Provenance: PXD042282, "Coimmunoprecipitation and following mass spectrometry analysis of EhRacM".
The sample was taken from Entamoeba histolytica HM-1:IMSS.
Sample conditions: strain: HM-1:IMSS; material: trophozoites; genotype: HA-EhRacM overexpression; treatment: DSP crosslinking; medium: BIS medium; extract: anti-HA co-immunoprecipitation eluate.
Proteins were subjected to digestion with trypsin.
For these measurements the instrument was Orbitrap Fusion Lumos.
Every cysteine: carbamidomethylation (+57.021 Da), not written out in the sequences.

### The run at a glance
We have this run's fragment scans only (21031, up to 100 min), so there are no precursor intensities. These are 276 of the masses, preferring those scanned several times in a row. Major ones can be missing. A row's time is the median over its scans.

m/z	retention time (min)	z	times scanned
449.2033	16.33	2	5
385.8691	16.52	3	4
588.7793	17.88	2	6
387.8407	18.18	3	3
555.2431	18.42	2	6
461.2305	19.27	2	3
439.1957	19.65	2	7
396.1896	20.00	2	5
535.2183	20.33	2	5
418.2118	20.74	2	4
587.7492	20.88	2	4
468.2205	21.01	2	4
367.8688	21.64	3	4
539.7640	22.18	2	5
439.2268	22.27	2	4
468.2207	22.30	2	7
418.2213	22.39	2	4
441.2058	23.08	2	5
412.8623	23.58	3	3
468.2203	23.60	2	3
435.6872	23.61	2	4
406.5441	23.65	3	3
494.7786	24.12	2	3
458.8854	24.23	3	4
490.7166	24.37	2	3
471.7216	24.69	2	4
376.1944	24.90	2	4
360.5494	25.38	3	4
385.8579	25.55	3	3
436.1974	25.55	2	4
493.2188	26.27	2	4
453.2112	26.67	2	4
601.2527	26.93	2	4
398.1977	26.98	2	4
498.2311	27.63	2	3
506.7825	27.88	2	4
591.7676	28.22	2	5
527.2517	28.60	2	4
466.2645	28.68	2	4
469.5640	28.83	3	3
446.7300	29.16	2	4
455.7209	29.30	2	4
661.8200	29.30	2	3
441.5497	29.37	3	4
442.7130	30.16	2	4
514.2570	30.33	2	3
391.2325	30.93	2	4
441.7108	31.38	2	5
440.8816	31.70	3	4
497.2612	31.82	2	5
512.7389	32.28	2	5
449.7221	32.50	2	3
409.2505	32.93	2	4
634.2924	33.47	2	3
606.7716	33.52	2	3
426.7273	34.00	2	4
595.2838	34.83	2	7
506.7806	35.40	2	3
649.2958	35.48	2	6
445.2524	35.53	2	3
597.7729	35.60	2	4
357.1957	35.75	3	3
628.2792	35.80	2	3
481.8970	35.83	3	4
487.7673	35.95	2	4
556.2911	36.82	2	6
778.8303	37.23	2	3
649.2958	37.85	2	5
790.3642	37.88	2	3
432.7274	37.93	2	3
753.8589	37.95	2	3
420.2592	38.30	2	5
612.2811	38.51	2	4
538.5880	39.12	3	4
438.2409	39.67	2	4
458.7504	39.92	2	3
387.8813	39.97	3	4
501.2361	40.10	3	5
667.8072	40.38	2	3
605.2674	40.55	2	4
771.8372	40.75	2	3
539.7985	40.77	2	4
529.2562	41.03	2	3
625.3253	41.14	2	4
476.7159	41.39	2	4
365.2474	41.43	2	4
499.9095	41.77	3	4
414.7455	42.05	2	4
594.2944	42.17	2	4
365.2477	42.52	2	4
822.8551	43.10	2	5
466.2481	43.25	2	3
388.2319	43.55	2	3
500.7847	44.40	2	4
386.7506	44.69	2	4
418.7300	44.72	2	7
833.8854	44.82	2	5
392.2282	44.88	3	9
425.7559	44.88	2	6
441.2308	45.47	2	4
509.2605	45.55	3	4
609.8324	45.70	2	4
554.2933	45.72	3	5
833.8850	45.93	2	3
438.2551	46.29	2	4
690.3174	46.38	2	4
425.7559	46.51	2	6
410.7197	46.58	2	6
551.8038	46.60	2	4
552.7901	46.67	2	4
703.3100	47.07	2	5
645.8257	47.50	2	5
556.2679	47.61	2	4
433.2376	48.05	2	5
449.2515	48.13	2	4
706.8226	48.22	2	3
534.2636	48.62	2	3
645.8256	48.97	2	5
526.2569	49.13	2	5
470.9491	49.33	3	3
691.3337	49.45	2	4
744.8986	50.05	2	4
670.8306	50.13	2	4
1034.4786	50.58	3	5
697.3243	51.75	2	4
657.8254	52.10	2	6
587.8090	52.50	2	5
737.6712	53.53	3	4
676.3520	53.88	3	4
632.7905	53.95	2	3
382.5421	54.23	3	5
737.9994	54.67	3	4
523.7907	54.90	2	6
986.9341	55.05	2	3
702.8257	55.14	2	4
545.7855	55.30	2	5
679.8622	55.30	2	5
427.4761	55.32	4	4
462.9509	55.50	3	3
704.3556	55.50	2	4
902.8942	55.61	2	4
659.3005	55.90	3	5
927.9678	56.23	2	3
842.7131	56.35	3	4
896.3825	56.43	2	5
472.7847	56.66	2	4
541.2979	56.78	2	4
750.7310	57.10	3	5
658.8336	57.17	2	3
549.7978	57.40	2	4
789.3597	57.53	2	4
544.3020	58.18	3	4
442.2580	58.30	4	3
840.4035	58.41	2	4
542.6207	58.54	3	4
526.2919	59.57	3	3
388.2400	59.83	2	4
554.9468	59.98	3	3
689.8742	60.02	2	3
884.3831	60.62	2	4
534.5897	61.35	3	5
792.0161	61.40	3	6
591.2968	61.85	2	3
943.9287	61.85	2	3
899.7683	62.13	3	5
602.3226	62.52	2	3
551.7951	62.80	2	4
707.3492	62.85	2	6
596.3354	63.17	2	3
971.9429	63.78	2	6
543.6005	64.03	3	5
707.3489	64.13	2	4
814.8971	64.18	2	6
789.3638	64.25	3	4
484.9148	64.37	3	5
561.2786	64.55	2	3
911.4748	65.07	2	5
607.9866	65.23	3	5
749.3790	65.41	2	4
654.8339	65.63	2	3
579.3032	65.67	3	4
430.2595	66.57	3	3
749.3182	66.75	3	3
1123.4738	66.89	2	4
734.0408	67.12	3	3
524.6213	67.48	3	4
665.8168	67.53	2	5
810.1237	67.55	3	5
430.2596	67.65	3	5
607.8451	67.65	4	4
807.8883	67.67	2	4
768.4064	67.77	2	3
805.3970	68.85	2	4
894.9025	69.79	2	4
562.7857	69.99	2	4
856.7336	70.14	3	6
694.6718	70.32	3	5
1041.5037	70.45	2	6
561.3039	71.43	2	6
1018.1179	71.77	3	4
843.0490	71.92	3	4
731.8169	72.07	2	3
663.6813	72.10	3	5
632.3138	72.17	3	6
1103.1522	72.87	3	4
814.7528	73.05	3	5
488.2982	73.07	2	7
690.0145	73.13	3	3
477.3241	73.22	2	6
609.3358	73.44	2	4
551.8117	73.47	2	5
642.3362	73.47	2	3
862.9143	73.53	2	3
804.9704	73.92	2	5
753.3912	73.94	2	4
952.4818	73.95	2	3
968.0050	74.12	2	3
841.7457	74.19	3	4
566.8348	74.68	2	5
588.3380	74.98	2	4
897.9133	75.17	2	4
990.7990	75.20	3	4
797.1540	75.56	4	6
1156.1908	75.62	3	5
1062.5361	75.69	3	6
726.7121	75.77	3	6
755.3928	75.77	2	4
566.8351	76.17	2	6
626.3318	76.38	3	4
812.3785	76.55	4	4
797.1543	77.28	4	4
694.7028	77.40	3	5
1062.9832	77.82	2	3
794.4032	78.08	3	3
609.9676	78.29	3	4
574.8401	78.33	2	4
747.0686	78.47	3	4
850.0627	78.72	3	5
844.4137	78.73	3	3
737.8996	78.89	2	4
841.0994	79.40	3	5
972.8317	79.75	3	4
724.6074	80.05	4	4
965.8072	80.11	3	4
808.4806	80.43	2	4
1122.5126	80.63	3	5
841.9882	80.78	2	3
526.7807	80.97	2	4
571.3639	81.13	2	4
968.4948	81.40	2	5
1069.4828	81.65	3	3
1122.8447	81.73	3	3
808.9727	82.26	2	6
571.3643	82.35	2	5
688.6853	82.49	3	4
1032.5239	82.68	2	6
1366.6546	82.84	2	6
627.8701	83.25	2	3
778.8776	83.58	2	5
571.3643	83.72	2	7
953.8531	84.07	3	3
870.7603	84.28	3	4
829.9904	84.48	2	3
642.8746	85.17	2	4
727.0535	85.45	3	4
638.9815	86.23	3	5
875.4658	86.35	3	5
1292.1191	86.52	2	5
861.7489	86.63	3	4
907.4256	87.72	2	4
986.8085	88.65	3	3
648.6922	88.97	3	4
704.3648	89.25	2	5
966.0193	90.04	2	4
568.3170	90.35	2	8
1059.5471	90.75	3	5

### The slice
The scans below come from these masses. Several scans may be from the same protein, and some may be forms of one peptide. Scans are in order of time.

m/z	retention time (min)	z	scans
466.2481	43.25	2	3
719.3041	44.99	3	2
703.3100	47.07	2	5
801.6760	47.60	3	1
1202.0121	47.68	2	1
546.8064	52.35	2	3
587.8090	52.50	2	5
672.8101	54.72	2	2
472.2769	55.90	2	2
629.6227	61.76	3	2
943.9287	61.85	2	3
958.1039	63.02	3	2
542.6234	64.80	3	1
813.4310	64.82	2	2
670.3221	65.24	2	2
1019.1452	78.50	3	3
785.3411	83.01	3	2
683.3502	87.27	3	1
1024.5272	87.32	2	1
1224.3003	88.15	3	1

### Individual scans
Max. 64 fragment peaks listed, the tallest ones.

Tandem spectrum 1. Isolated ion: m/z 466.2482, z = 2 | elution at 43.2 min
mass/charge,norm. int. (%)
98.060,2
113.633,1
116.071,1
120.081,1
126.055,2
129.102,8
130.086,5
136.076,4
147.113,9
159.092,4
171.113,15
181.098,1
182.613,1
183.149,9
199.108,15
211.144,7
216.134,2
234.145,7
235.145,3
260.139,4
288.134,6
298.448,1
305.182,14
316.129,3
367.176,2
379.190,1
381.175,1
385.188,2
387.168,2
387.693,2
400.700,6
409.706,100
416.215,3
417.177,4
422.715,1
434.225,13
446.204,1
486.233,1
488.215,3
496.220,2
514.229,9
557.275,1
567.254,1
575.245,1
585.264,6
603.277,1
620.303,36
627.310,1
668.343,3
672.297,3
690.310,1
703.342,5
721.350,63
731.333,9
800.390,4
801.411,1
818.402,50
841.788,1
Leading candidate: IPTWEASK
Probability: 0.99
Source protein: pyruvate dehydrogenase (NADP(+)) (EHI_051060, C4LTX6)
Fragment assignments: {"y1-H2O": 129.102, "y1-NH3": 130.086, "y1": 147.113, "imm W": 159.092, "int(PT-CO)": 171.113, "int(PT-H2O)": 181.098, "a2": 183.149, "int(PT)": 199.108, "b2": 211.144, "y2-H2O": 216.134, "y2": 234.145, "int(TW-CO)": 260.139, "int(TW)": 288.134, "y3": 305.182, "int(WE)": 316.129, "int(PTW-H2O)": 367.176, "int(PTW)": 385.188, "int(WEA)": 387.168, "y7-H2O++": 400.700, "y7++": 409.706, "y4-H2O": 416.215, "int(TWE)": 417.177, "y4": 434.225, "int(TWEA)": 488.215, "int(PTWE)": 514.229, "int(PTWEA)": 585.264, "y5-NH3": 603.277, "y5": 620.303, "b5": 627.310, "int(PTWEAS)": 672.297, "y6-H2O": 703.342, "y6": 721.350, "y7-H2O": 800.390, "y7": 818.402}

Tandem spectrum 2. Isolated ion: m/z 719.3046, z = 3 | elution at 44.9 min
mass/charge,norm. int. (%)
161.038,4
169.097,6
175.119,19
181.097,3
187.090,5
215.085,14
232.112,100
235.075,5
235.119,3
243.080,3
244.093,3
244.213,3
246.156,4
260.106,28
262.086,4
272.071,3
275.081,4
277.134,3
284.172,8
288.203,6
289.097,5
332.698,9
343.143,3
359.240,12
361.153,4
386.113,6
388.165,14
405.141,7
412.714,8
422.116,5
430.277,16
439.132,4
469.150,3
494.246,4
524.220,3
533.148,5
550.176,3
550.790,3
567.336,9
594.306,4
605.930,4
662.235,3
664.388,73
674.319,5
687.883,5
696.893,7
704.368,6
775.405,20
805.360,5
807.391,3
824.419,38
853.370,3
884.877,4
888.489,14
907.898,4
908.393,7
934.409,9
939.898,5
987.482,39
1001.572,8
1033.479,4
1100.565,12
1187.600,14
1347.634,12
Leading candidate: CVQCNM(ox)CSLYCPHAAIR
Probability: 0.99
Source protein: pyruvate dehydrogenase (NADP(+)) (EHI_051060, C4LTX6)
Fragment assignments: {"y1": 175.119, "a2": 232.112, "int(PH)": 235.119, "b2": 260.106, "int(NM(ox))": 262.086, "int(CN)": 275.081, "y5++": 284.172, "y2": 288.203, "int(QC)": 289.097, "y6++": 332.698, "int(CSL-H2O)": 343.143, "y3": 359.240, "int(CSL)": 361.153, "b3": 388.165, "y7++": 412.714, "int(CNM(ox))": 422.116, "y4": 430.277, "y8++": 494.246, "int(CSLY)": 524.220, "int(QCNM(ox))": 550.176, "y9++": 550.790, "y5": 567.336, "y10++": 594.306, "b5": 662.235, "y6": 664.388, "y11++": 674.319, "y7-NH3": 807.391, "y7": 824.419, "y14++": 884.877, "y15-H2O++": 939.898, "y8": 987.482, "y9": 1100.565, "y10": 1187.600, "y11": 1347.634}

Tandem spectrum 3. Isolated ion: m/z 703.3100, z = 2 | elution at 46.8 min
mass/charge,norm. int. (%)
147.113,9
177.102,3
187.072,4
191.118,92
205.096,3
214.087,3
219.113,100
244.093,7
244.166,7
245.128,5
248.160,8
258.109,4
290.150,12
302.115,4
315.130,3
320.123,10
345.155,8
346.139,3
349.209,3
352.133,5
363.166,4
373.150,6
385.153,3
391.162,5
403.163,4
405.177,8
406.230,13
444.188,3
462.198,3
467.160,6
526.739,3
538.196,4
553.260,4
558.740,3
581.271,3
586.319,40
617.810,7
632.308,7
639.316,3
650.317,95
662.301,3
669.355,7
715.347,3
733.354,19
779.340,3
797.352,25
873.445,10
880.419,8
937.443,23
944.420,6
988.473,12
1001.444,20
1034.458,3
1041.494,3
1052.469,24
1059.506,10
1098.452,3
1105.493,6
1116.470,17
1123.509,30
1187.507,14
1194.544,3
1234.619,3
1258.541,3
Leading candidate: FAADGFM(ox)PM(ox)GTTK
Probability: 0.99
Source protein: pyruvate dehydrogenase (NADP(+)) (EHI_051060, C4LTX6)
Fragment assignments: {"y1": 147.113, "int(GF-CO)": 177.102, "int(AD)": 187.072, "a2": 191.118, "int(GF)": 205.096, "b2": 219.113, "int(ADG)": 244.093, "y2": 248.160, "int(AAD)": 258.109, "b3": 290.150, "int(PM(ox)G)": 302.115, "int(AADG)": 315.130, "int(DGF)": 320.123, "y3": 349.209, "int(GFM(ox))": 352.133, "int(ADGF)": 391.162, "int(PM(ox)GT)": 403.163, "b4": 405.177, "y4": 406.230, "b5-H2O": 444.188, "b5": 462.198, "int(DGFM(ox))": 467.160, "y10-CH4SO++": 526.739, "y5": 553.260, "y10++": 558.740, "y6-CH4SO": 586.319, "y6-H2O": 632.308, "y6": 650.317, "y7-CH4SO": 733.354, "y7-H2O": 779.340, "y7": 797.352, "y8-CH4SO": 880.419, "y9-CH4SO": 937.443, "y8": 944.420, "y9": 1001.444, "y10-CH4SO": 1052.469, "y10-H2O": 1098.452, "y10": 1116.470, "y11-CH4SO": 1123.509, "y11": 1187.507, "y12-CH4SO": 1194.544, "y12": 1258.541}

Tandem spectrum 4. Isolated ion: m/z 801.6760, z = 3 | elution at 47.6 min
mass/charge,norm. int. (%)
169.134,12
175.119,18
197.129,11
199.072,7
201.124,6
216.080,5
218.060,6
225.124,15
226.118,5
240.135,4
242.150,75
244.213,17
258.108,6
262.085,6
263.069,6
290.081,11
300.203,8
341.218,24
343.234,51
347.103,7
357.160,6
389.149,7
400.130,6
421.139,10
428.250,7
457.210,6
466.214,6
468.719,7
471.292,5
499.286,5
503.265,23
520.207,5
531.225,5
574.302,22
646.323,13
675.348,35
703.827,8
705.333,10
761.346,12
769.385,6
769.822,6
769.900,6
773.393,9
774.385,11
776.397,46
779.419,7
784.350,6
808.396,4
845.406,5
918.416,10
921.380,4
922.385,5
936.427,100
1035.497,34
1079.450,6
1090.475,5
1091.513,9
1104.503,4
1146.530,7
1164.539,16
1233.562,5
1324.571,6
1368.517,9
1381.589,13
Leading candidate: IQVSAM(ox)DCTGCEVCTTACPVK
Probability: 0.99
Source protein: pyruvate dehydrogenase (NADP(+)) (EHI_051060, C4LTX6)
Fragment assignments: {"int(PV-CO)": 169.134, "int(PV)": 197.129, "int(GC)": 218.060, "b2-NH3": 225.124, "b2": 242.150, "int(CT)": 262.085, "int(M(ox)D)": 263.069, "int(CE)": 290.081, "b3": 341.218, "y3": 343.234, "int(GCE)": 347.103, "int(CPV)": 357.160, "int(CEV)": 389.149, "int(SAM(ox)D)": 421.139, "b4": 428.250, "y8++": 468.719, "a5": 471.292, "b5": 499.286, "y4": 503.265, "y5": 574.302, "b6": 646.323, "y6": 675.348, "b7": 761.346, "y7": 776.397, "y8-H2O": 918.416, "b8": 921.380, "b8 isotope": 922.385, "y8": 936.427, "y9": 1035.497, "b10": 1079.450, "y10-H2O": 1146.530, "y10": 1164.539, "y11": 1324.571, "b12": 1368.517, "y12": 1381.589}

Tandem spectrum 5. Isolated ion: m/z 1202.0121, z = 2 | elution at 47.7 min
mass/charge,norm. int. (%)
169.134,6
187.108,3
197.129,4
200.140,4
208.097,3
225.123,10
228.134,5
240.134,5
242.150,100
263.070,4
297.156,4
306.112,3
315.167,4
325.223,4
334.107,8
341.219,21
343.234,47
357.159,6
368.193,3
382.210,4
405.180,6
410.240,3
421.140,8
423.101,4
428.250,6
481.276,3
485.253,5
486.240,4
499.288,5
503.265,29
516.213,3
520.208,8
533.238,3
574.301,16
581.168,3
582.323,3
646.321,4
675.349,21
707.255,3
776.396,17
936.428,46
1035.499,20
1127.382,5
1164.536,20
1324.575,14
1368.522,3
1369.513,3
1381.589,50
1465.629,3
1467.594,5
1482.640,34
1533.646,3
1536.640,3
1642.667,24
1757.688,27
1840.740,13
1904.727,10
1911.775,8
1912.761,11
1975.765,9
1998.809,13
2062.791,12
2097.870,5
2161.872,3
The same neutral mass as scan 4, in a different charge state and at about the same time. Shared peaks include that scan's y5, y6, y7, y8, y9, y10, y11 and y12.
Leading candidate: IQVSAM(ox)DCTGCEVCTTACPVK
Probability: 0.99
Source protein: pyruvate dehydrogenase (NADP(+)) (EHI_051060, C4LTX6)
Fragment assignments: {"int(PV-CO)": 169.134, "int(VS)": 187.108, "int(PV)": 197.129, "int(QV-CO)": 200.140, "b2-NH3": 225.123, "int(QV)": 228.134, "b2": 242.150, "int(M(ox)D)": 263.070, "int(QVS-H2O)": 297.156, "int(SAM(ox))": 306.112, "int(QVS)": 315.167, "y3-H2O": 325.223, "int(AM(ox)D)": 334.107, "b3": 341.219, "y3": 343.234, "int(CPV)": 357.159, "int(VSAM(ox))": 405.180, "b4-H2O": 410.240, "int(SAM(ox)D)": 421.140, "int(M(ox)DC)": 423.101, "b4": 428.250, "b5-H2O": 481.276, "y4-H2O": 485.253, "y4-NH3": 486.240, "b5": 499.288, "y4": 503.265, "y5": 574.301, "b6-CH4SO": 582.323, "b6": 646.321, "y6": 675.349, "y7": 776.396, "y8": 936.428, "y9": 1035.499, "y10": 1164.536, "y11": 1324.575, "b12": 1368.522, "y12": 1381.589, "b13": 1467.594, "y13": 1482.640, "y14": 1642.667, "y15": 1757.688, "y16-CH4SO": 1840.740, "y16": 1904.727, "y17-CH4SO": 1911.775, "y17": 1975.765, "y18-CH4SO": 1998.809, "y18": 2062.791, "y19-CH4SO": 2097.870, "y19": 2161.872}

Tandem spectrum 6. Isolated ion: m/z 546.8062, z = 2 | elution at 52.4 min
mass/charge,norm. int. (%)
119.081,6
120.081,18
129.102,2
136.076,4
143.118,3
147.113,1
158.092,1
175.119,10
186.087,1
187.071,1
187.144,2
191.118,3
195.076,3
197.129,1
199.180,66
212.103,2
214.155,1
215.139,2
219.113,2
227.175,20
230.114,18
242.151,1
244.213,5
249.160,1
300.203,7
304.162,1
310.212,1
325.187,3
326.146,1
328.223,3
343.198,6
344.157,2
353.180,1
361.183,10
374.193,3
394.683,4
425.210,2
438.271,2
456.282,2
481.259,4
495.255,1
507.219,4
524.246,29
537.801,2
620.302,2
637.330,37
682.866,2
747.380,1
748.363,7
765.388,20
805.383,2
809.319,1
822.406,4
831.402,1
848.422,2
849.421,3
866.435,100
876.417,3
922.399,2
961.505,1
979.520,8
Leading candidate: LITQLYGER
Probability: 0.99
Source protein: pyruvate dehydrogenase (NADP(+)) (EHI_051060, C4LTX6)
Fragment assignments: {"imm Y": 136.076, "y1-NH3": 158.092, "y1": 175.119, "int(GE)": 187.071, "int(IT-CO)": 187.144, "int(IT-H2O)": 197.129, "a2": 199.180, "int(TQ-H2O)": 212.103, "int(QL-CO)": 214.155, "int(IT)": 215.139, "b2": 227.175, "int(TQ)": 230.114, "int(QL)": 242.151, "y2": 304.162, "b3-H2O": 310.212, "int(ITQ-H2O)": 325.187, "b3": 328.223, "int(ITQ)": 343.198, "y3-NH3": 344.157, "y3": 361.183, "y6-H2O++": 374.193, "y7-NH3++": 425.210, "b4-H2O": 438.271, "b4": 456.282, "y8-H2O++": 481.259, "y4-NH3": 507.219, "y4": 524.246, "p-H2O++": 537.801, "y5-NH3": 620.302, "y5": 637.330, "y6-H2O": 747.380, "y6-NH3": 748.363, "y6": 765.388, "y7-H2O": 848.422, "y7-H2O isotope": 849.421, "y7": 866.435, "y8-H2O": 961.505, "y8": 979.520}

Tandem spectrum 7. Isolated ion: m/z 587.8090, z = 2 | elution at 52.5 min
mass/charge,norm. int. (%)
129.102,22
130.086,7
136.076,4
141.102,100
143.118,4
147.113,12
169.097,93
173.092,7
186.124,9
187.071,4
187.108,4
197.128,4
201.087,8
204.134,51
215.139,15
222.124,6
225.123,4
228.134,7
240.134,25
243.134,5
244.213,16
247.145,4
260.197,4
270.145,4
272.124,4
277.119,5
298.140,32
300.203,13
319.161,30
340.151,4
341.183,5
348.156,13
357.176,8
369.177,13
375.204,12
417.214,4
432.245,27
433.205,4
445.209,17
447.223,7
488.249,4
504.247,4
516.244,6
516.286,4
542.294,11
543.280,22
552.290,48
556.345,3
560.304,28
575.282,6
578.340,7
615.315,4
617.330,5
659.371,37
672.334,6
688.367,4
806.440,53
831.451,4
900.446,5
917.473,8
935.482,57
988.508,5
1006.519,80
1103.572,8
Leading candidate: APAEFVQIDGK
Probability: 0.99
Source protein: pyruvate dehydrogenase (NADP(+)) (EHI_051060, C4LTX6)
Fragment assignments: {"y1-H2O": 129.102, "y1-NH3": 130.086, "a2": 141.102, "y1": 147.113, "b2": 169.097, "int(AE-CO)": 173.092, "y2-H2O": 186.124, "y2-NH3": 187.108, "int(AE)": 201.087, "y2": 204.134, "b3-H2O": 222.124, "int(VQ)": 228.134, "b3": 240.134, "int(FV)": 247.145, "int(EF)": 277.119, "int(PAE)": 298.140, "y3": 319.161, "a4": 341.183, "int(AEF)": 348.156, "int(QID)": 357.176, "b4": 369.177, "int(FVQ)": 375.204, "y4": 432.245, "int(PAEF)": 445.209, "int(AEFV)": 447.223, "a5": 488.249, "int(EFVQ)": 504.247, "b5": 516.244, "y5-H2O": 542.294, "y5-NH3": 543.280, "y10++": 552.290, "y5": 560.304, "b6": 615.315, "y6": 659.371, "int(PAEFVQ)": 672.334, "y7": 806.440, "y8-H2O": 917.473, "y8": 935.482, "y9-H2O": 988.508, "y9": 1006.519, "y10": 1103.572}

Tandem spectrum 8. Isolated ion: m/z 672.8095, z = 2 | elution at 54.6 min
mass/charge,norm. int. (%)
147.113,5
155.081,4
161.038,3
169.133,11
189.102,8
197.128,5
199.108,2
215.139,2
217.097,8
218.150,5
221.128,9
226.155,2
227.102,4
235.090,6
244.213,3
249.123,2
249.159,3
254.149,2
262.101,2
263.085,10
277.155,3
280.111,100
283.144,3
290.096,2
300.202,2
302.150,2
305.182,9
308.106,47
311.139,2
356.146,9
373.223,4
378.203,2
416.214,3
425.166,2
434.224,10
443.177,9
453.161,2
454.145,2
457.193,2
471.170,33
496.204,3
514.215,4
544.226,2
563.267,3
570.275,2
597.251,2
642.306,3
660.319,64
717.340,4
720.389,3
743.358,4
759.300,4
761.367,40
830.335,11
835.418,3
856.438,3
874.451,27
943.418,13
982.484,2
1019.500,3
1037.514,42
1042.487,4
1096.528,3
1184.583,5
Leading candidate: CFYLTPEESAK
Probability: 0.99
Source protein: pyruvate dehydrogenase (NADP(+)) (EHI_051060, C4LTX6)
Fragment assignments: {"y1": 147.113, "int(LT-H2O)": 197.128, "int(TP)": 199.108, "int(LT)": 215.139, "y2": 218.150, "int(PE)": 227.102, "int(YL-CO)": 249.159, "int(YL)": 277.155, "a2": 280.111, "int(FY-CO)": 283.144, "b2-H2O": 290.096, "y3": 305.182, "b2": 308.106, "int(FY)": 311.139, "int(PEE)": 356.146, "int(YLT)": 378.203, "y4-H2O": 416.214, "y4": 434.224, "a3": 443.177, "b3-H2O": 453.161, "int(TPEE)": 457.193, "b3": 471.170, "int(PEESA)": 514.215, "y5": 563.267, "y6-H2O": 642.306, "y6": 660.319, "y7-H2O": 743.358, "y7": 761.367, "y8-H2O": 856.438, "y8": 874.451, "y9-H2O": 1019.500, "y9": 1037.514, "y10": 1184.583}
Probable co-eluting peptide: FGPVLASCSYDK [z=2] - b3 302.150, y6 759.300, y7 830.335, y8 943.418, y9 1042.487

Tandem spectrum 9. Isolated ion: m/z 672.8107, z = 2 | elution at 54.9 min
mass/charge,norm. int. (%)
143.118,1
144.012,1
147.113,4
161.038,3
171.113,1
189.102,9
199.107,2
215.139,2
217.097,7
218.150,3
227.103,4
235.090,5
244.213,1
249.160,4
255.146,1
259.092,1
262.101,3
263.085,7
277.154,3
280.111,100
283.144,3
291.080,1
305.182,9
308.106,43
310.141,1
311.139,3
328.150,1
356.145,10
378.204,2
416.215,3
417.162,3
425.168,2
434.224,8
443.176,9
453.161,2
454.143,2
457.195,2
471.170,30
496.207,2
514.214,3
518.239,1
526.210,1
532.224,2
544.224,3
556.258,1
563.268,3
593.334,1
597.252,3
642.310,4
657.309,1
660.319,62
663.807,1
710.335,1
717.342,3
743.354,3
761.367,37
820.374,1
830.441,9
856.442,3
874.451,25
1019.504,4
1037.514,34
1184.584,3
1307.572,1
Same precursor as scan 8 and at about the same time. Shared peaks include that scan's y3, y4, y5, y6, y7, y8, y9 and y10.
Leading candidate: CFYLTPEESAK
Probability: 0.99
Source protein: pyruvate dehydrogenase (NADP(+)) (EHI_051060, C4LTX6)
Fragment assignments: {"y1": 147.113, "int(TP-CO)": 171.113, "int(TP)": 199.107, "int(LT)": 215.139, "y2": 218.150, "int(PE)": 227.103, "int(YL-CO)": 249.160, "int(EE)": 259.092, "int(YL)": 277.154, "a2": 280.111, "int(FY-CO)": 283.144, "y3": 305.182, "b2": 308.106, "int(TPE-H2O)": 310.141, "int(FY)": 311.139, "int(TPE)": 328.150, "int(PEE)": 356.145, "int(YLT)": 378.204, "y4-H2O": 416.215, "int(EESA)": 417.162, "y4": 434.224, "a3": 443.176, "b3-H2O": 453.161, "int(TPEE)": 457.195, "b3": 471.170, "int(PEESA)": 514.214, "y5": 563.268, "y6-H2O": 642.310, "y6": 660.319, "p-H2O++": 663.807, "y7-H2O": 743.354, "y7": 761.367, "y8-H2O": 856.442, "y8": 874.451, "y9-H2O": 1019.504, "y9": 1037.514, "y10": 1184.584}

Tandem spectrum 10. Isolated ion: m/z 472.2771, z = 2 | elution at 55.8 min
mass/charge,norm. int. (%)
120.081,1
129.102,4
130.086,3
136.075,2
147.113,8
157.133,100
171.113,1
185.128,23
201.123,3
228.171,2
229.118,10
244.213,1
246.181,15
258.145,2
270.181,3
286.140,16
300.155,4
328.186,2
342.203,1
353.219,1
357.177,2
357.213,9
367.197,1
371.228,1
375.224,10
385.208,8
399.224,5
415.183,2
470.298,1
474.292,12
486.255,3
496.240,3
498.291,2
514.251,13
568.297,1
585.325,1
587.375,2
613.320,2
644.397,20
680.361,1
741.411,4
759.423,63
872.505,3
Leading candidate: ALDGLVEVK
Probability: 0.99
Source protein: pyruvate dehydrogenase (NADP(+)) (EHI_051060, C4LTX6)
Fragment assignments: {"y1-H2O": 129.102, "y1-NH3": 130.086, "y1": 147.113, "a2": 157.133, "int(GL)": 171.113, "b2": 185.128, "int(LD-CO)": 201.123, "y2-H2O": 228.171, "int(LD)": 229.118, "y2": 246.181, "int(GLV)": 270.181, "int(LDG)": 286.140, "b3": 300.155, "int(VEV)": 328.186, "int(LVE)": 342.203, "b4": 357.177, "y3-H2O": 357.213, "y3": 375.224, "int(DGLV)": 385.208, "int(LDGL)": 399.224, "y4": 474.292, "y5": 587.375, "y6": 644.397, "b7-H2O": 680.361, "y7-H2O": 741.411, "y7": 759.423, "y8": 872.505}

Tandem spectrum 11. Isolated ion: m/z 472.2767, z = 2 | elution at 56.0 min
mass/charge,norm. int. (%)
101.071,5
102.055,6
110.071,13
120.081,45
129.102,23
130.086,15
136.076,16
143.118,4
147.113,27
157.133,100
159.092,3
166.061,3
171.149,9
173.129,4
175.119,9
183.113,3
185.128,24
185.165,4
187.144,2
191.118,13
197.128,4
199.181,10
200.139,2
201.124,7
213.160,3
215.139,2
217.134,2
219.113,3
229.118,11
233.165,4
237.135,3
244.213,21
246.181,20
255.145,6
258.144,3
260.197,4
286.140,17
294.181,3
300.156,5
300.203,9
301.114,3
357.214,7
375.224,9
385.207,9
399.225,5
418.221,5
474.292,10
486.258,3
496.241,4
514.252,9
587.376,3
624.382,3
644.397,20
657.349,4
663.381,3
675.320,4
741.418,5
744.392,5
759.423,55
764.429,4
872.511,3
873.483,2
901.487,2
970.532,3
Same precursor as scan 10 and at about the same time. The peaks in common include scan 10's y1, y2, y3, y4, y5, y6, y7 and y8.
Leading candidate: ALDGLVEVK
Probability: 0.99
Source protein: pyruvate dehydrogenase (NADP(+)) (EHI_051060, C4LTX6)
Fragment assignments: {"imm E": 102.055, "y1-H2O": 129.102, "y1-NH3": 130.086, "y1": 147.113, "a2": 157.133, "b2": 185.128, "int(LV-CO)": 185.165, "int(LD-CO)": 201.124, "int(LV)": 213.160, "int(LD)": 229.118, "y2": 246.181, "int(LDG)": 286.140, "b3": 300.156, "y3-H2O": 357.214, "y3": 375.224, "int(DGLV)": 385.207, "int(LDGL)": 399.225, "y4": 474.292, "y5": 587.376, "y6": 644.397, "y7-H2O": 741.418, "y7": 759.423, "y8": 872.511}

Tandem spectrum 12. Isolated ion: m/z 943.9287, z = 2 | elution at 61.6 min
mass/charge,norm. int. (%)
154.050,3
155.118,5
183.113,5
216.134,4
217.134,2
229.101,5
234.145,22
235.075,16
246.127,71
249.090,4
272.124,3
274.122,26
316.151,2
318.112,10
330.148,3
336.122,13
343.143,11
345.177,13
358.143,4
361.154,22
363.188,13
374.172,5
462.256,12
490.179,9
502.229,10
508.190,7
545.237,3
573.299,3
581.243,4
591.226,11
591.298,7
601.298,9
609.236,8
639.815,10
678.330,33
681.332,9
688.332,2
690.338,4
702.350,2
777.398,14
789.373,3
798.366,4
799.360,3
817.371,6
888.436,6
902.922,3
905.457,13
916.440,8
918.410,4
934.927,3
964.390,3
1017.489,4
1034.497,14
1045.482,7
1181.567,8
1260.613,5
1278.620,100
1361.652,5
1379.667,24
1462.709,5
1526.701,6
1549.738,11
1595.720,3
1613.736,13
Leading candidate: CLSM(ox)TPFEQVSEVESK
Probability: 0.99
Source protein: pyruvate dehydrogenase (NADP(+)) (EHI_051060, C4LTX6)
Fragment assignments: {"y2-H2O": 216.134, "y2": 234.145, "int(SM(ox))": 235.075, "a2": 246.127, "int(M(ox)T)": 249.090, "b2": 274.122, "int(VSE)": 316.151, "int(SM(ox)T-H2O)": 318.112, "int(SM(ox)T)": 336.122, "b3-H2O": 343.143, "y3-H2O": 345.177, "b3": 361.154, "y3": 363.188, "int(PFE)": 374.172, "y4": 462.256, "b4-H2O": 490.179, "int(PFEQ)": 502.229, "b4": 508.190, "b5-CH4SO": 545.237, "a5": 581.243, "b5-H2O": 591.226, "y5": 591.298, "int(PFEQV)": 601.298, "b5": 609.236, "y11++": 639.815, "y6": 678.330, "y12-H2O++": 681.332, "int(PFEQVS)": 688.332, "y12++": 690.338, "y7": 777.398, "y14-H2O++": 798.366, "y8-NH3": 888.436, "y8": 905.457, "p-H2O++": 934.927, "b8-H2O": 964.390, "y9": 1034.497, "y10": 1181.567, "y11-H2O": 1260.613, "y11": 1278.620, "y12-H2O": 1361.652, "y12": 1379.667, "y13-CH4SO": 1462.709, "y13": 1526.701, "y14-CH4SO": 1549.738, "y14-H2O": 1595.720, "y14": 1613.736}

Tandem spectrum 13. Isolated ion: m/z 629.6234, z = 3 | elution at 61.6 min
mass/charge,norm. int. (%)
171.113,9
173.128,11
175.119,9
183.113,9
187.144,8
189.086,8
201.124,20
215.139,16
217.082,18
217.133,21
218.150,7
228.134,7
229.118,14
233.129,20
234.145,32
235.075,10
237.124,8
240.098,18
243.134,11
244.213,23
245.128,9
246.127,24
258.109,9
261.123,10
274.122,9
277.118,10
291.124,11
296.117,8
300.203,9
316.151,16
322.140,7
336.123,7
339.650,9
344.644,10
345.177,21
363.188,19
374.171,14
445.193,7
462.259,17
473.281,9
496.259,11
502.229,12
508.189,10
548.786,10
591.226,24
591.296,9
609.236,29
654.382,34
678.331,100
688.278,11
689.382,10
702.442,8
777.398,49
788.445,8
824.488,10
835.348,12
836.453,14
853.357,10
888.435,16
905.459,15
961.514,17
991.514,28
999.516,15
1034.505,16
The same neutral mass as scan 12, at another charge and at about the same time. The peaks in common include scan 12's y2, y3, y4, y5, y6, y7, y8 and y9.
Leading candidate: CLSM(ox)TPFEQVSEVESK
Probability: 0.99
Source protein: pyruvate dehydrogenase (NADP(+)) (EHI_051060, C4LTX6)
Fragment assignments: {"int(LS-CO)": 173.128, "int(LS-H2O)": 183.113, "int(SE-CO)": 189.086, "int(LS)": 201.124, "int(SE)": 217.082, "int(PF-CO)": 217.133, "int(QV)": 228.134, "int(EV)": 229.118, "y2": 234.145, "int(SM(ox))": 235.075, "int(EQ-H2O)": 240.098, "int(PF)": 245.128, "a2": 246.127, "int(EQ)": 258.109, "b2": 274.122, "int(FE)": 277.118, "int(VSE)": 316.151, "int(SM(ox)T)": 336.123, "y3-H2O": 345.177, "y3": 363.188, "int(PFE)": 374.171, "int(SEVE)": 445.193, "y4": 462.259, "int(PFEQ)": 502.229, "b4": 508.189, "b5-H2O": 591.226, "y5": 591.296, "b5": 609.236, "y6": 678.331, "b6-H2O": 688.278, "y7": 777.398, "b7-H2O": 835.348, "b7": 853.357, "y8-NH3": 888.435, "y8": 905.459, "y9": 1034.505}

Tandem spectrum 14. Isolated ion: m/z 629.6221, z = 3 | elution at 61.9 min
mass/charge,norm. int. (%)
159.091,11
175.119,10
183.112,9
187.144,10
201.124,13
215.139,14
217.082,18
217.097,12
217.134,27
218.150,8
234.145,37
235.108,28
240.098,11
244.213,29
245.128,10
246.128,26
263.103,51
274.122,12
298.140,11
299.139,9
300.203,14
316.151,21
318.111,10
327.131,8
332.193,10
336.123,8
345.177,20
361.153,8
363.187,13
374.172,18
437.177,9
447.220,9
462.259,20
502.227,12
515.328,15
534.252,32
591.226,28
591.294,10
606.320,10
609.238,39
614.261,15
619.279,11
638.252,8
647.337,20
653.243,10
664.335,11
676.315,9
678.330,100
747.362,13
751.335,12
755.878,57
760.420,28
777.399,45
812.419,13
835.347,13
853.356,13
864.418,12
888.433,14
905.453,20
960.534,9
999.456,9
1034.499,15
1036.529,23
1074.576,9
The same neutral mass as scan 12, at another charge and at about the same time. Shared peaks include scan 12's y2, y3, y4, y5, y6, y7, y8 and y9.
Leading candidate: CLSM(ox)TPFEQVSEVESK
Probability: 0.99
Source protein: pyruvate dehydrogenase (NADP(+)) (EHI_051060, C4LTX6)
Fragment assignments: {"y2": 234.145, "a2": 246.128, "b2": 274.122, "int(VSE-H2O)": 298.140, "int(VSE)": 316.151, "int(SM(ox)T-H2O)": 318.111, "int(SM(ox)T)": 336.123, "y3-H2O": 345.177, "b3": 361.153, "y3": 363.187, "int(PFE)": 374.172, "y4": 462.259, "int(PFEQ)": 502.227, "b5-H2O": 591.226, "y5": 591.294, "b5": 609.238, "y6": 678.330, "y7": 777.399, "b7-H2O": 835.347, "b7": 853.356, "y8-NH3": 888.433, "y8": 905.453, "y9": 1034.499}
Probable co-eluting peptide: FDIPSDHNSILLSDNAK [z=3] - y2 218.150, b2 263.103, y3 332.193, y4 447.220, y5 534.252, y6 647.337, y7 760.420, y9 960.534, y10 1074.576

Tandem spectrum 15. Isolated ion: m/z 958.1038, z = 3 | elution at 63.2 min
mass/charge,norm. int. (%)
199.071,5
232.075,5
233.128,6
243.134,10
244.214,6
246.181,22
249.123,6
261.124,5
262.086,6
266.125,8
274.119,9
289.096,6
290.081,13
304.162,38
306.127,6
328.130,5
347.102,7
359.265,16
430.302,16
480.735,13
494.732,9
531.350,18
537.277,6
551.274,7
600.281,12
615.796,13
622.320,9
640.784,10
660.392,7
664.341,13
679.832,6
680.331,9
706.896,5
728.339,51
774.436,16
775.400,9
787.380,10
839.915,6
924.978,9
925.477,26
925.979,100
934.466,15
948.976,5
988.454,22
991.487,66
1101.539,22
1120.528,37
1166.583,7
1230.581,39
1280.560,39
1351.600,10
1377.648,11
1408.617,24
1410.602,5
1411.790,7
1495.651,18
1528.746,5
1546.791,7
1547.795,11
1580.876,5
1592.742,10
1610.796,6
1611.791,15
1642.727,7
Leading candidate: TTM(ox)IHQPYLEFSGACEGCNETALVK
Probability: 0.99
Source protein: pyruvate dehydrogenase (NADP(+)) (EHI_051060, C4LTX6)
Fragment assignments: {"int(AC)": 232.075, "int(PY-CO)": 233.128, "int(LE)": 243.134, "y2": 246.181, "int(PY)": 261.124, "int(CE-CO)": 262.086, "int(HQ)": 266.125, "int(GAC)": 289.096, "int(CE)": 290.081, "int(CEG)": 347.102, "y3": 359.265, "y4": 430.302, "b8++": 494.732, "y5": 531.350, "b9++": 551.274, "b5": 600.281, "b10++": 615.796, "y11++": 640.784, "y6": 660.392, "b6-CH4SO": 664.341, "b6": 728.339, "y7": 774.436, "y8": 934.466, "b8": 988.454, "y9": 991.487, "b9": 1101.539, "y10": 1120.528, "b10-CH4SO": 1166.583, "b10": 1230.581, "y11": 1280.560, "y12": 1351.600, "b11": 1377.648, "y13": 1408.617, "y14": 1495.651, "b14-CH4SO": 1528.746, "b14": 1592.742, "y15": 1642.727}

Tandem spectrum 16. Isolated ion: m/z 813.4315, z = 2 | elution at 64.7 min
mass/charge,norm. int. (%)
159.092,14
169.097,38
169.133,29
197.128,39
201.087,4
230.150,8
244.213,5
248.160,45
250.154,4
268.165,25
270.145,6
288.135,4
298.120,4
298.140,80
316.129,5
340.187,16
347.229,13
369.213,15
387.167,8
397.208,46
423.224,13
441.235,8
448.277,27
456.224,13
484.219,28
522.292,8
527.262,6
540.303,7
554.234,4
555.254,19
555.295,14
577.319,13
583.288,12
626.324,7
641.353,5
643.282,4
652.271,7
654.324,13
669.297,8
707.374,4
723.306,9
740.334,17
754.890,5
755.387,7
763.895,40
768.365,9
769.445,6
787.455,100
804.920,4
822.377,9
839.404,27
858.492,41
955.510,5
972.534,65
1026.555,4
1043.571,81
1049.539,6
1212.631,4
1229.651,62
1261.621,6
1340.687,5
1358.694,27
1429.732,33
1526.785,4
Leading candidate: VPAEWANAPLETVTK
Probability: 0.99
Source protein: pyruvate dehydrogenase (NADP(+)) (EHI_051060, C4LTX6)
Fragment assignments: {"imm W": 159.092, "int(PA)": 169.097, "a2": 169.133, "b2": 197.128, "int(AE)": 201.087, "y2-H2O": 230.150, "y2": 248.160, "b3-H2O": 250.154, "b3": 268.165, "int(EW-CO)": 288.135, "int(EW-H2O)": 298.120, "int(PAE)": 298.140, "int(EW)": 316.129, "int(PLE)": 340.187, "y3": 347.229, "a4": 369.213, "int(AEW)": 387.167, "b4": 397.208, "int(PLET)": 441.235, "y4": 448.277, "int(PAEW)": 484.219, "y10++": 522.292, "int(PLETV)": 540.303, "int(PAEWA)": 555.254, "a5": 555.295, "y5": 577.319, "b5": 583.288, "int(PLETVT)": 641.353, "b6": 654.324, "int(PAEWAN)": 669.297, "y14-H2O++": 754.890, "y14-NH3++": 755.387, "y14++": 763.895, "b7": 768.365, "y7-H2O": 769.445, "y7": 787.455, "p-NH3++": 804.920, "b8-NH3": 822.377, "b8": 839.404, "y8": 858.492, "y9-NH3": 955.510, "y9": 972.534, "y10-NH3": 1026.555, "y10": 1043.571, "b10": 1049.539, "y11-NH3": 1212.631, "y11": 1229.651, "b12-H2O": 1261.621, "y12-H2O": 1340.687, "y12": 1358.694, "y13": 1429.732, "y14": 1526.785}

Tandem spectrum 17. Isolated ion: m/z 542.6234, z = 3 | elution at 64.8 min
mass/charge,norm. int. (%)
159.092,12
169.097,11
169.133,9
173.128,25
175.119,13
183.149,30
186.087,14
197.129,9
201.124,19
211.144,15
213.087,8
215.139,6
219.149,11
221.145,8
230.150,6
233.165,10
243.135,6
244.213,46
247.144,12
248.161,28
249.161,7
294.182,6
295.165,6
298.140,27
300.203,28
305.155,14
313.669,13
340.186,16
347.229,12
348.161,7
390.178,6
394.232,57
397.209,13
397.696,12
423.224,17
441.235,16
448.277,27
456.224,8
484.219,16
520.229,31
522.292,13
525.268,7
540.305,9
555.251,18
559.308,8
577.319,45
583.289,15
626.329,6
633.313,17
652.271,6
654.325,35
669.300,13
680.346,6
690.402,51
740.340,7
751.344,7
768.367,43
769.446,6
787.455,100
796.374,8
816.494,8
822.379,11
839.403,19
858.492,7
Same neutral mass as scan 16, in a different charge state and at about the same time. Shared peaks include that scan's b8, y2, y3, y4, y5, y7, y8 and y10++.
Leading candidate: VPAEWANAPLETVTK
Probability: 0.99
Source protein: pyruvate dehydrogenase (NADP(+)) (EHI_051060, C4LTX6)
Fragment assignments: {"imm W": 159.092, "int(PA)": 169.097, "a2": 169.133, "int(TV-CO)": 173.128, "int(PL-CO)": 183.149, "int(AN)": 186.087, "b2": 197.129, "int(TV)": 201.124, "int(PL)": 211.144, "int(LE-CO)": 215.139, "y2-H2O": 230.150, "int(LE)": 243.135, "y2": 248.161, "int(PAE)": 298.140, "int(PLE)": 340.186, "y3": 347.229, "y7++": 394.232, "b4": 397.209, "int(PLET)": 441.235, "y4": 448.277, "int(PAEW)": 484.219, "y10++": 522.292, "int(PLETV)": 540.305, "y5-H2O": 559.308, "y5": 577.319, "b5": 583.289, "a6": 626.329, "b6": 654.325, "int(PAEWAN)": 669.300, "y6": 690.402, "b7-NH3": 751.344, "b7": 768.367, "y7-H2O": 769.446, "y7": 787.455, "b8-NH3": 822.379, "b8": 839.403, "y8": 858.492}
Probable co-eluting peptide: NQFISTAAYLGQCR [z=3] - y1 175.119, b3 390.178, y4 520.229, y5 633.313, y6 796.374

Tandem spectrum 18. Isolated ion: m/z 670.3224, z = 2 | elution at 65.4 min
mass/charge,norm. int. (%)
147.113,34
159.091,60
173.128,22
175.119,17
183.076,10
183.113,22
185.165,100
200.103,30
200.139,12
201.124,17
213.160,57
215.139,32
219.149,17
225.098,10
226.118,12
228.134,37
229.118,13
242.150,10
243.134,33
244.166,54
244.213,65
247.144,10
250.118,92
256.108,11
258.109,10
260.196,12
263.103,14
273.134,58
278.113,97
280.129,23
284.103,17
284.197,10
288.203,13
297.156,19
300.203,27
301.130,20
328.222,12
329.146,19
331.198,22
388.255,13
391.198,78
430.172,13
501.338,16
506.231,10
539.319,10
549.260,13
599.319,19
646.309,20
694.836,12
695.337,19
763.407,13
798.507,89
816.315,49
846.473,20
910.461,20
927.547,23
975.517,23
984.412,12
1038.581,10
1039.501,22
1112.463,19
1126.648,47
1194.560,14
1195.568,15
Leading candidate: NWEFAM(ox)TLSPK
Probability: 0.99
Source protein: pyruvate dehydrogenase (NADP(+)) (EHI_051060, C4LTX6)
Fragment assignments: {"y1": 147.113, "imm W": 159.091, "y2": 244.166, "a2": 273.134, "b2-NH3": 284.103, "b2": 301.130, "y3": 331.198, "b3": 430.172, "y7": 763.407, "y8-CH4SO": 846.473, "y8": 910.461, "y9-CH4SO": 975.517}

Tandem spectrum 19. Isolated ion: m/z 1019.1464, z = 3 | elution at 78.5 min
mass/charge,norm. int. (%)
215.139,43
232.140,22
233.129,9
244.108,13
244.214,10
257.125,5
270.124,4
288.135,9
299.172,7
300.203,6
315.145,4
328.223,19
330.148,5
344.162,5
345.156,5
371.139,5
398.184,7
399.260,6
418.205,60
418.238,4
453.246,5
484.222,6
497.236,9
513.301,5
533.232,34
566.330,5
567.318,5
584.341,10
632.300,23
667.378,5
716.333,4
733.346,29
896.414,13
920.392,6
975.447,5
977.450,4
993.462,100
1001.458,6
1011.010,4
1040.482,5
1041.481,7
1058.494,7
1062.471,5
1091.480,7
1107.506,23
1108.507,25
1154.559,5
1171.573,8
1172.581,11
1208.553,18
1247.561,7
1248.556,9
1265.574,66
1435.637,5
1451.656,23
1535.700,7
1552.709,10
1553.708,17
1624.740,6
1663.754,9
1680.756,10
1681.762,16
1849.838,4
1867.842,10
Leading candidate: TIIANATGCSSIWGATWGTNPYTVDGEGR
Probability: 0.99
Source protein: pyruvate dehydrogenase (NADP(+)) (EHI_051060, C4LTX6)
Fragment assignments: {"b2": 215.139, "y2": 232.140, "int(WG)": 244.108, "int(ANA)": 257.125, "int(TW-H2O)": 270.124, "int(TW)": 288.135, "int(IAN)": 299.172, "int(WGA)": 315.145, "b3": 328.223, "int(TWG)": 345.156, "b4": 399.260, "y4": 418.205, "y9++": 497.236, "b5": 513.301, "y5": 533.232, "b6-H2O": 566.330, "b6-NH3": 567.318, "b6": 584.341, "y6": 632.300, "b7-H2O": 667.378, "y7": 733.346, "y8": 896.414, "y9-H2O": 975.447, "y9": 993.462, "b11-H2O": 1058.494, "y10": 1107.506, "y10 isotope": 1108.507, "b12-H2O": 1171.573, "b12-H2O isotope": 1172.581, "y11": 1208.553, "y12-H2O": 1247.561, "y12-NH3": 1248.556, "y12": 1265.574, "y13": 1451.656, "y14": 1552.709, "y14 isotope": 1553.708, "y16": 1680.756, "y16 isotope": 1681.762}

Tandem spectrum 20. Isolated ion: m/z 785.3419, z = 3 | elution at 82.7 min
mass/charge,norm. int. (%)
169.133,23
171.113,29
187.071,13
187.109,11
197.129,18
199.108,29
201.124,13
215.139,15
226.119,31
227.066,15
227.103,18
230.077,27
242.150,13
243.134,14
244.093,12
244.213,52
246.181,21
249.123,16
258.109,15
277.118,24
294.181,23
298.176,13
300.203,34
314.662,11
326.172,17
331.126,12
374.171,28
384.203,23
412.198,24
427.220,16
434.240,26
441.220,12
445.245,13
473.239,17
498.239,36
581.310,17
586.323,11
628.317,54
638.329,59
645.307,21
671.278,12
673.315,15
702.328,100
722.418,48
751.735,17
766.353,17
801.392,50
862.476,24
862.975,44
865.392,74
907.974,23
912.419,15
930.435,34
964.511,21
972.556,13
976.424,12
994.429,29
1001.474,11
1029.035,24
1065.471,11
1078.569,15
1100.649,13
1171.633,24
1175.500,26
Leading candidate: GPAWGN(deam)SLFEDNAEYGFGM(ox)FK
Probability: 0.95
Source protein: pyruvate dehydrogenase (NADP(+)) (EHI_051060, C4LTX6)
Fragment assignments: {"b3": 226.119, "y2": 294.181, "a4": 384.203, "b4": 412.198, "y4-CH4SO": 434.240, "y3": 441.220, "y4": 498.239, "y5-CH4SO": 581.310, "y6-CH4SO": 638.329, "y5": 645.307, "b7": 671.278, "y6": 702.328, "b8-H2O": 766.353, "y7-CH4SO": 801.392, "y7": 865.392, "y8-CH4SO": 930.435, "y8-H2O": 976.424, "y8": 994.429, "y9-CH4SO": 1001.474, "y9": 1065.471, "b11": 1175.500}

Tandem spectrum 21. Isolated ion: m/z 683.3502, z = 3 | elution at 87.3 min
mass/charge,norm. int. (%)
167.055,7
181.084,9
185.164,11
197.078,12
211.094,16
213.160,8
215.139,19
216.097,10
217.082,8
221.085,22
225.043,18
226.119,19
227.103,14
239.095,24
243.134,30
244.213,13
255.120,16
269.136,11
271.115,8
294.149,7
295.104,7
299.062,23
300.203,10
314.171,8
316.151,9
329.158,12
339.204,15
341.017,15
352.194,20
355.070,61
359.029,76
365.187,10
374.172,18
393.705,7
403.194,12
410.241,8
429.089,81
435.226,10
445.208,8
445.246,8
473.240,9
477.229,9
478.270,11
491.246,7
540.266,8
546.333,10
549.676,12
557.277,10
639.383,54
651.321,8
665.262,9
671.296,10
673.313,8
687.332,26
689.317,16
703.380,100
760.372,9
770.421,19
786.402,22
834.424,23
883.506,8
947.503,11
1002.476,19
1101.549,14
Leading candidate: IEAPEFVTDVLMPQLAM(ox)K
Probability: 0.90
Source protein: pyruvate dehydrogenase (NADP(+)) (EHI_051060, C4LTX6)
Fragment assignments: {"a2": 215.139, "b2": 243.134, "y2": 294.149, "b3": 314.171, "int(VTD)": 316.151, "int(PQL)": 339.204, "y6++": 352.194, "y3": 365.187, "int(PEF)": 374.172, "int(PQLA)": 410.241, "int(APEF)": 445.208, "int(PEFV)": 473.240, "y4": 478.270, "b5": 540.266, "int(PQLAM(ox))": 557.277, "y6-CH4SO": 639.383, "b6": 687.332, "int(PEFVTD)": 689.317, "y6": 703.380, "y7-CH4SO": 770.421, "b7": 786.402, "y7": 834.424, "y8-CH4SO": 883.506, "y8": 947.503, "b9": 1002.476, "b10": 1101.549}

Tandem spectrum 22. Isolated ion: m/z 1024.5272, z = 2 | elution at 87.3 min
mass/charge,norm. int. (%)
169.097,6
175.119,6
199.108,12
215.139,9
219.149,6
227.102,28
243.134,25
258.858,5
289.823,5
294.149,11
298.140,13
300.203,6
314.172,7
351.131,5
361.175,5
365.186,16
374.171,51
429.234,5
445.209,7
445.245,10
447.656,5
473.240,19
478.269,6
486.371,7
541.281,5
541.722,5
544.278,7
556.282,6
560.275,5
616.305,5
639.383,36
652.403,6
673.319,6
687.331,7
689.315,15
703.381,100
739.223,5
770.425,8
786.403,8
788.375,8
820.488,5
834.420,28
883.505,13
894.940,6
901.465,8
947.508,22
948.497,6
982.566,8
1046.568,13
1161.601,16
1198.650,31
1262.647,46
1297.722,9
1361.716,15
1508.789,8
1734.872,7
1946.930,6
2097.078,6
The same neutral mass as scan 21, in a different charge state and at about the same time. The peaks in common include scan 21's b6, b7, y2, y3, y4, y6, y7 and y8.
Leading candidate: IEAPEFVTDVLMPQLAM(ox)K
Probability: 0.99
Source protein: pyruvate dehydrogenase (NADP(+)) (EHI_051060, C4LTX6)
Fragment assignments: {"int(AP)": 169.097, "int(PE-CO)": 199.108, "a2": 215.139, "int(PE)": 227.102, "b2": 243.134, "y2": 294.149, "int(EAP)": 298.140, "b3": 314.172, "y3": 365.186, "int(PEF)": 374.171, "int(TDVL)": 429.234, "int(APEF)": 445.209, "int(PEFV)": 473.240, "y4": 478.269, "y6-CH4SO": 639.383, "b6": 687.331, "int(PEFVTD)": 689.315, "y6": 703.381, "y7-CH4SO": 770.425, "b7": 786.403, "y7": 834.420, "y8-CH4SO": 883.505, "y16-NH3++": 894.940, "y8": 947.508, "y9": 1046.568, "y10": 1161.601, "y11-CH4SO": 1198.650, "y11": 1262.647, "y12-CH4SO": 1297.722, "y12": 1361.716, "y13": 1508.789, "y15": 1734.872}

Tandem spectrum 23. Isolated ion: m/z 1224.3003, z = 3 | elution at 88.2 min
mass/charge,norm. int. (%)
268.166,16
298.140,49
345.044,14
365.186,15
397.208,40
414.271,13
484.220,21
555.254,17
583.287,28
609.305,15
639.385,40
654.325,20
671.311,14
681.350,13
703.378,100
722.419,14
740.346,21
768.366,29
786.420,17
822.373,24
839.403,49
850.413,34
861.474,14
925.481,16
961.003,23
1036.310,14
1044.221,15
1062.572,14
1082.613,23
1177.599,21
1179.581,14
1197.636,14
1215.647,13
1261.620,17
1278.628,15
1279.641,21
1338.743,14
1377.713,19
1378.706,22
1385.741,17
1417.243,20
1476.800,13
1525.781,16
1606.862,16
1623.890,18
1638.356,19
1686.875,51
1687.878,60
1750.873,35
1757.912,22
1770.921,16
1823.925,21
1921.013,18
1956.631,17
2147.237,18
Relative to scan 16, this peptide measures about 2045.03 Da heavier. Shared peaks include that scan's b3, b4, b5, b6, b7 and b8.
Leading candidate: VPAEWANAPLETVTKIEAPEFVTDVLM(ox)PQLAM(ox)K
Probability: 0.98
Source protein: pyruvate dehydrogenase (NADP(+)) (EHI_051060, C4LTX6)
Fragment assignments: {"b3": 268.166, "int(PAE)": 298.140, "y3": 365.186, "b4": 397.208, "y4-CH4SO": 414.271, "int(PAEW)": 484.220, "int(PAEWA)": 555.254, "b5": 583.287, "y6-CH4SO": 639.385, "b6": 654.325, "y6": 703.378, "b7": 768.366, "y7-CH4SO": 786.420, "b8-NH3": 822.373, "b8": 839.403, "y7": 850.413, "b17++": 925.481, "b18++": 961.003, "y9": 1062.572, "y10": 1177.599, "b12-H2O": 1261.620, "y11": 1278.628, "b12": 1279.641, "y12": 1377.713, "b13": 1378.706, "y15-CH4SO": 1686.875, "y15-CH4SO isotope": 1687.878, "y15": 1750.873, "y16-CH4SO": 1757.912, "b18": 1921.013}

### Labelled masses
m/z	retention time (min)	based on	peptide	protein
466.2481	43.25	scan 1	IPTWEASK	pyruvate dehydrogenase (NADP(+)) (C4LTX6)
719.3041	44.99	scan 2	CVQCNM(ox)CSLYCPHAAIR	pyruvate dehydrogenase (NADP(+)) (C4LTX6)
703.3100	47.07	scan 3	FAADGFM(ox)PM(ox)GTTK	pyruvate dehydrogenase (NADP(+)) (C4LTX6)
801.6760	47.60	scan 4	IQVSAM(ox)DCTGCEVCTTACPVK	pyruvate dehydrogenase (NADP(+)) (C4LTX6)
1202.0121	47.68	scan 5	IQVSAM(ox)DCTGCEVCTTACPVK	pyruvate dehydrogenase (NADP(+)) (C4LTX6)
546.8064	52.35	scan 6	LITQLYGER	pyruvate dehydrogenase (NADP(+)) (C4LTX6)
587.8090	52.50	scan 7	APAEFVQIDGK	pyruvate dehydrogenase (NADP(+)) (C4LTX6)
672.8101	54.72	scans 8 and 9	CFYLTPEESAK	pyruvate dehydrogenase (NADP(+)) (C4LTX6)
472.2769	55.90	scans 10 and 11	ALDGLVEVK	pyruvate dehydrogenase (NADP(+)) (C4LTX6)
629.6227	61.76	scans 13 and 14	CLSM(ox)TPFEQVSEVESK	pyruvate dehydrogenase (NADP(+)) (C4LTX6)
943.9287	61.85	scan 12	CLSM(ox)TPFEQVSEVESK	pyruvate dehydrogenase (NADP(+)) (C4LTX6)
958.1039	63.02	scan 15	TTM(ox)IHQPYLEFSGACEGCNETALVK	pyruvate dehydrogenase (NADP(+)) (C4LTX6)
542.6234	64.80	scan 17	VPAEWANAPLETVTK	pyruvate dehydrogenase (NADP(+)) (C4LTX6)
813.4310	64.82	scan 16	VPAEWANAPLETVTK	pyruvate dehydrogenase (NADP(+)) (C4LTX6)
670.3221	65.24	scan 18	NWEFAM(ox)TLSPK	pyruvate dehydrogenase (NADP(+)) (C4LTX6)
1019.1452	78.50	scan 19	TIIANATGCSSIWGATWGTNPYTVDGEGR	pyruvate dehydrogenase (NADP(+)) (C4LTX6)
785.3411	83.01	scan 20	GPAWGN(deam)SLFEDNAEYGFGM(ox)FK	pyruvate dehydrogenase (NADP(+)) (C4LTX6)
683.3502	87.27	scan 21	IEAPEFVTDVLMPQLAM(ox)K	pyruvate dehydrogenase (NADP(+)) (C4LTX6)
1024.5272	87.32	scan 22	IEAPEFVTDVLMPQLAM(ox)K	pyruvate dehydrogenase (NADP(+)) (C4LTX6)
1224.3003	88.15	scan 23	VPAEWANAPLETVTKIEAPEFVTDVLM(ox)PQLAM(ox)K	pyruvate dehydrogenase (NADP(+)) (C4LTX6)

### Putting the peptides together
- Scans 1, 2, 3, 4, 5, 6, 7, 8, 9, 10, 11, 12, 13, 14, 15, 16, 17, 18, 19, 20, 21, 22 and 23: 16 peptides of pyruvate dehydrogenase (NADP(+)) (EHI_051060, C4LTX6). These scans cover residues 603-644, 653-665, 675-721, 731-778 and 789-872 of its 1162 residues.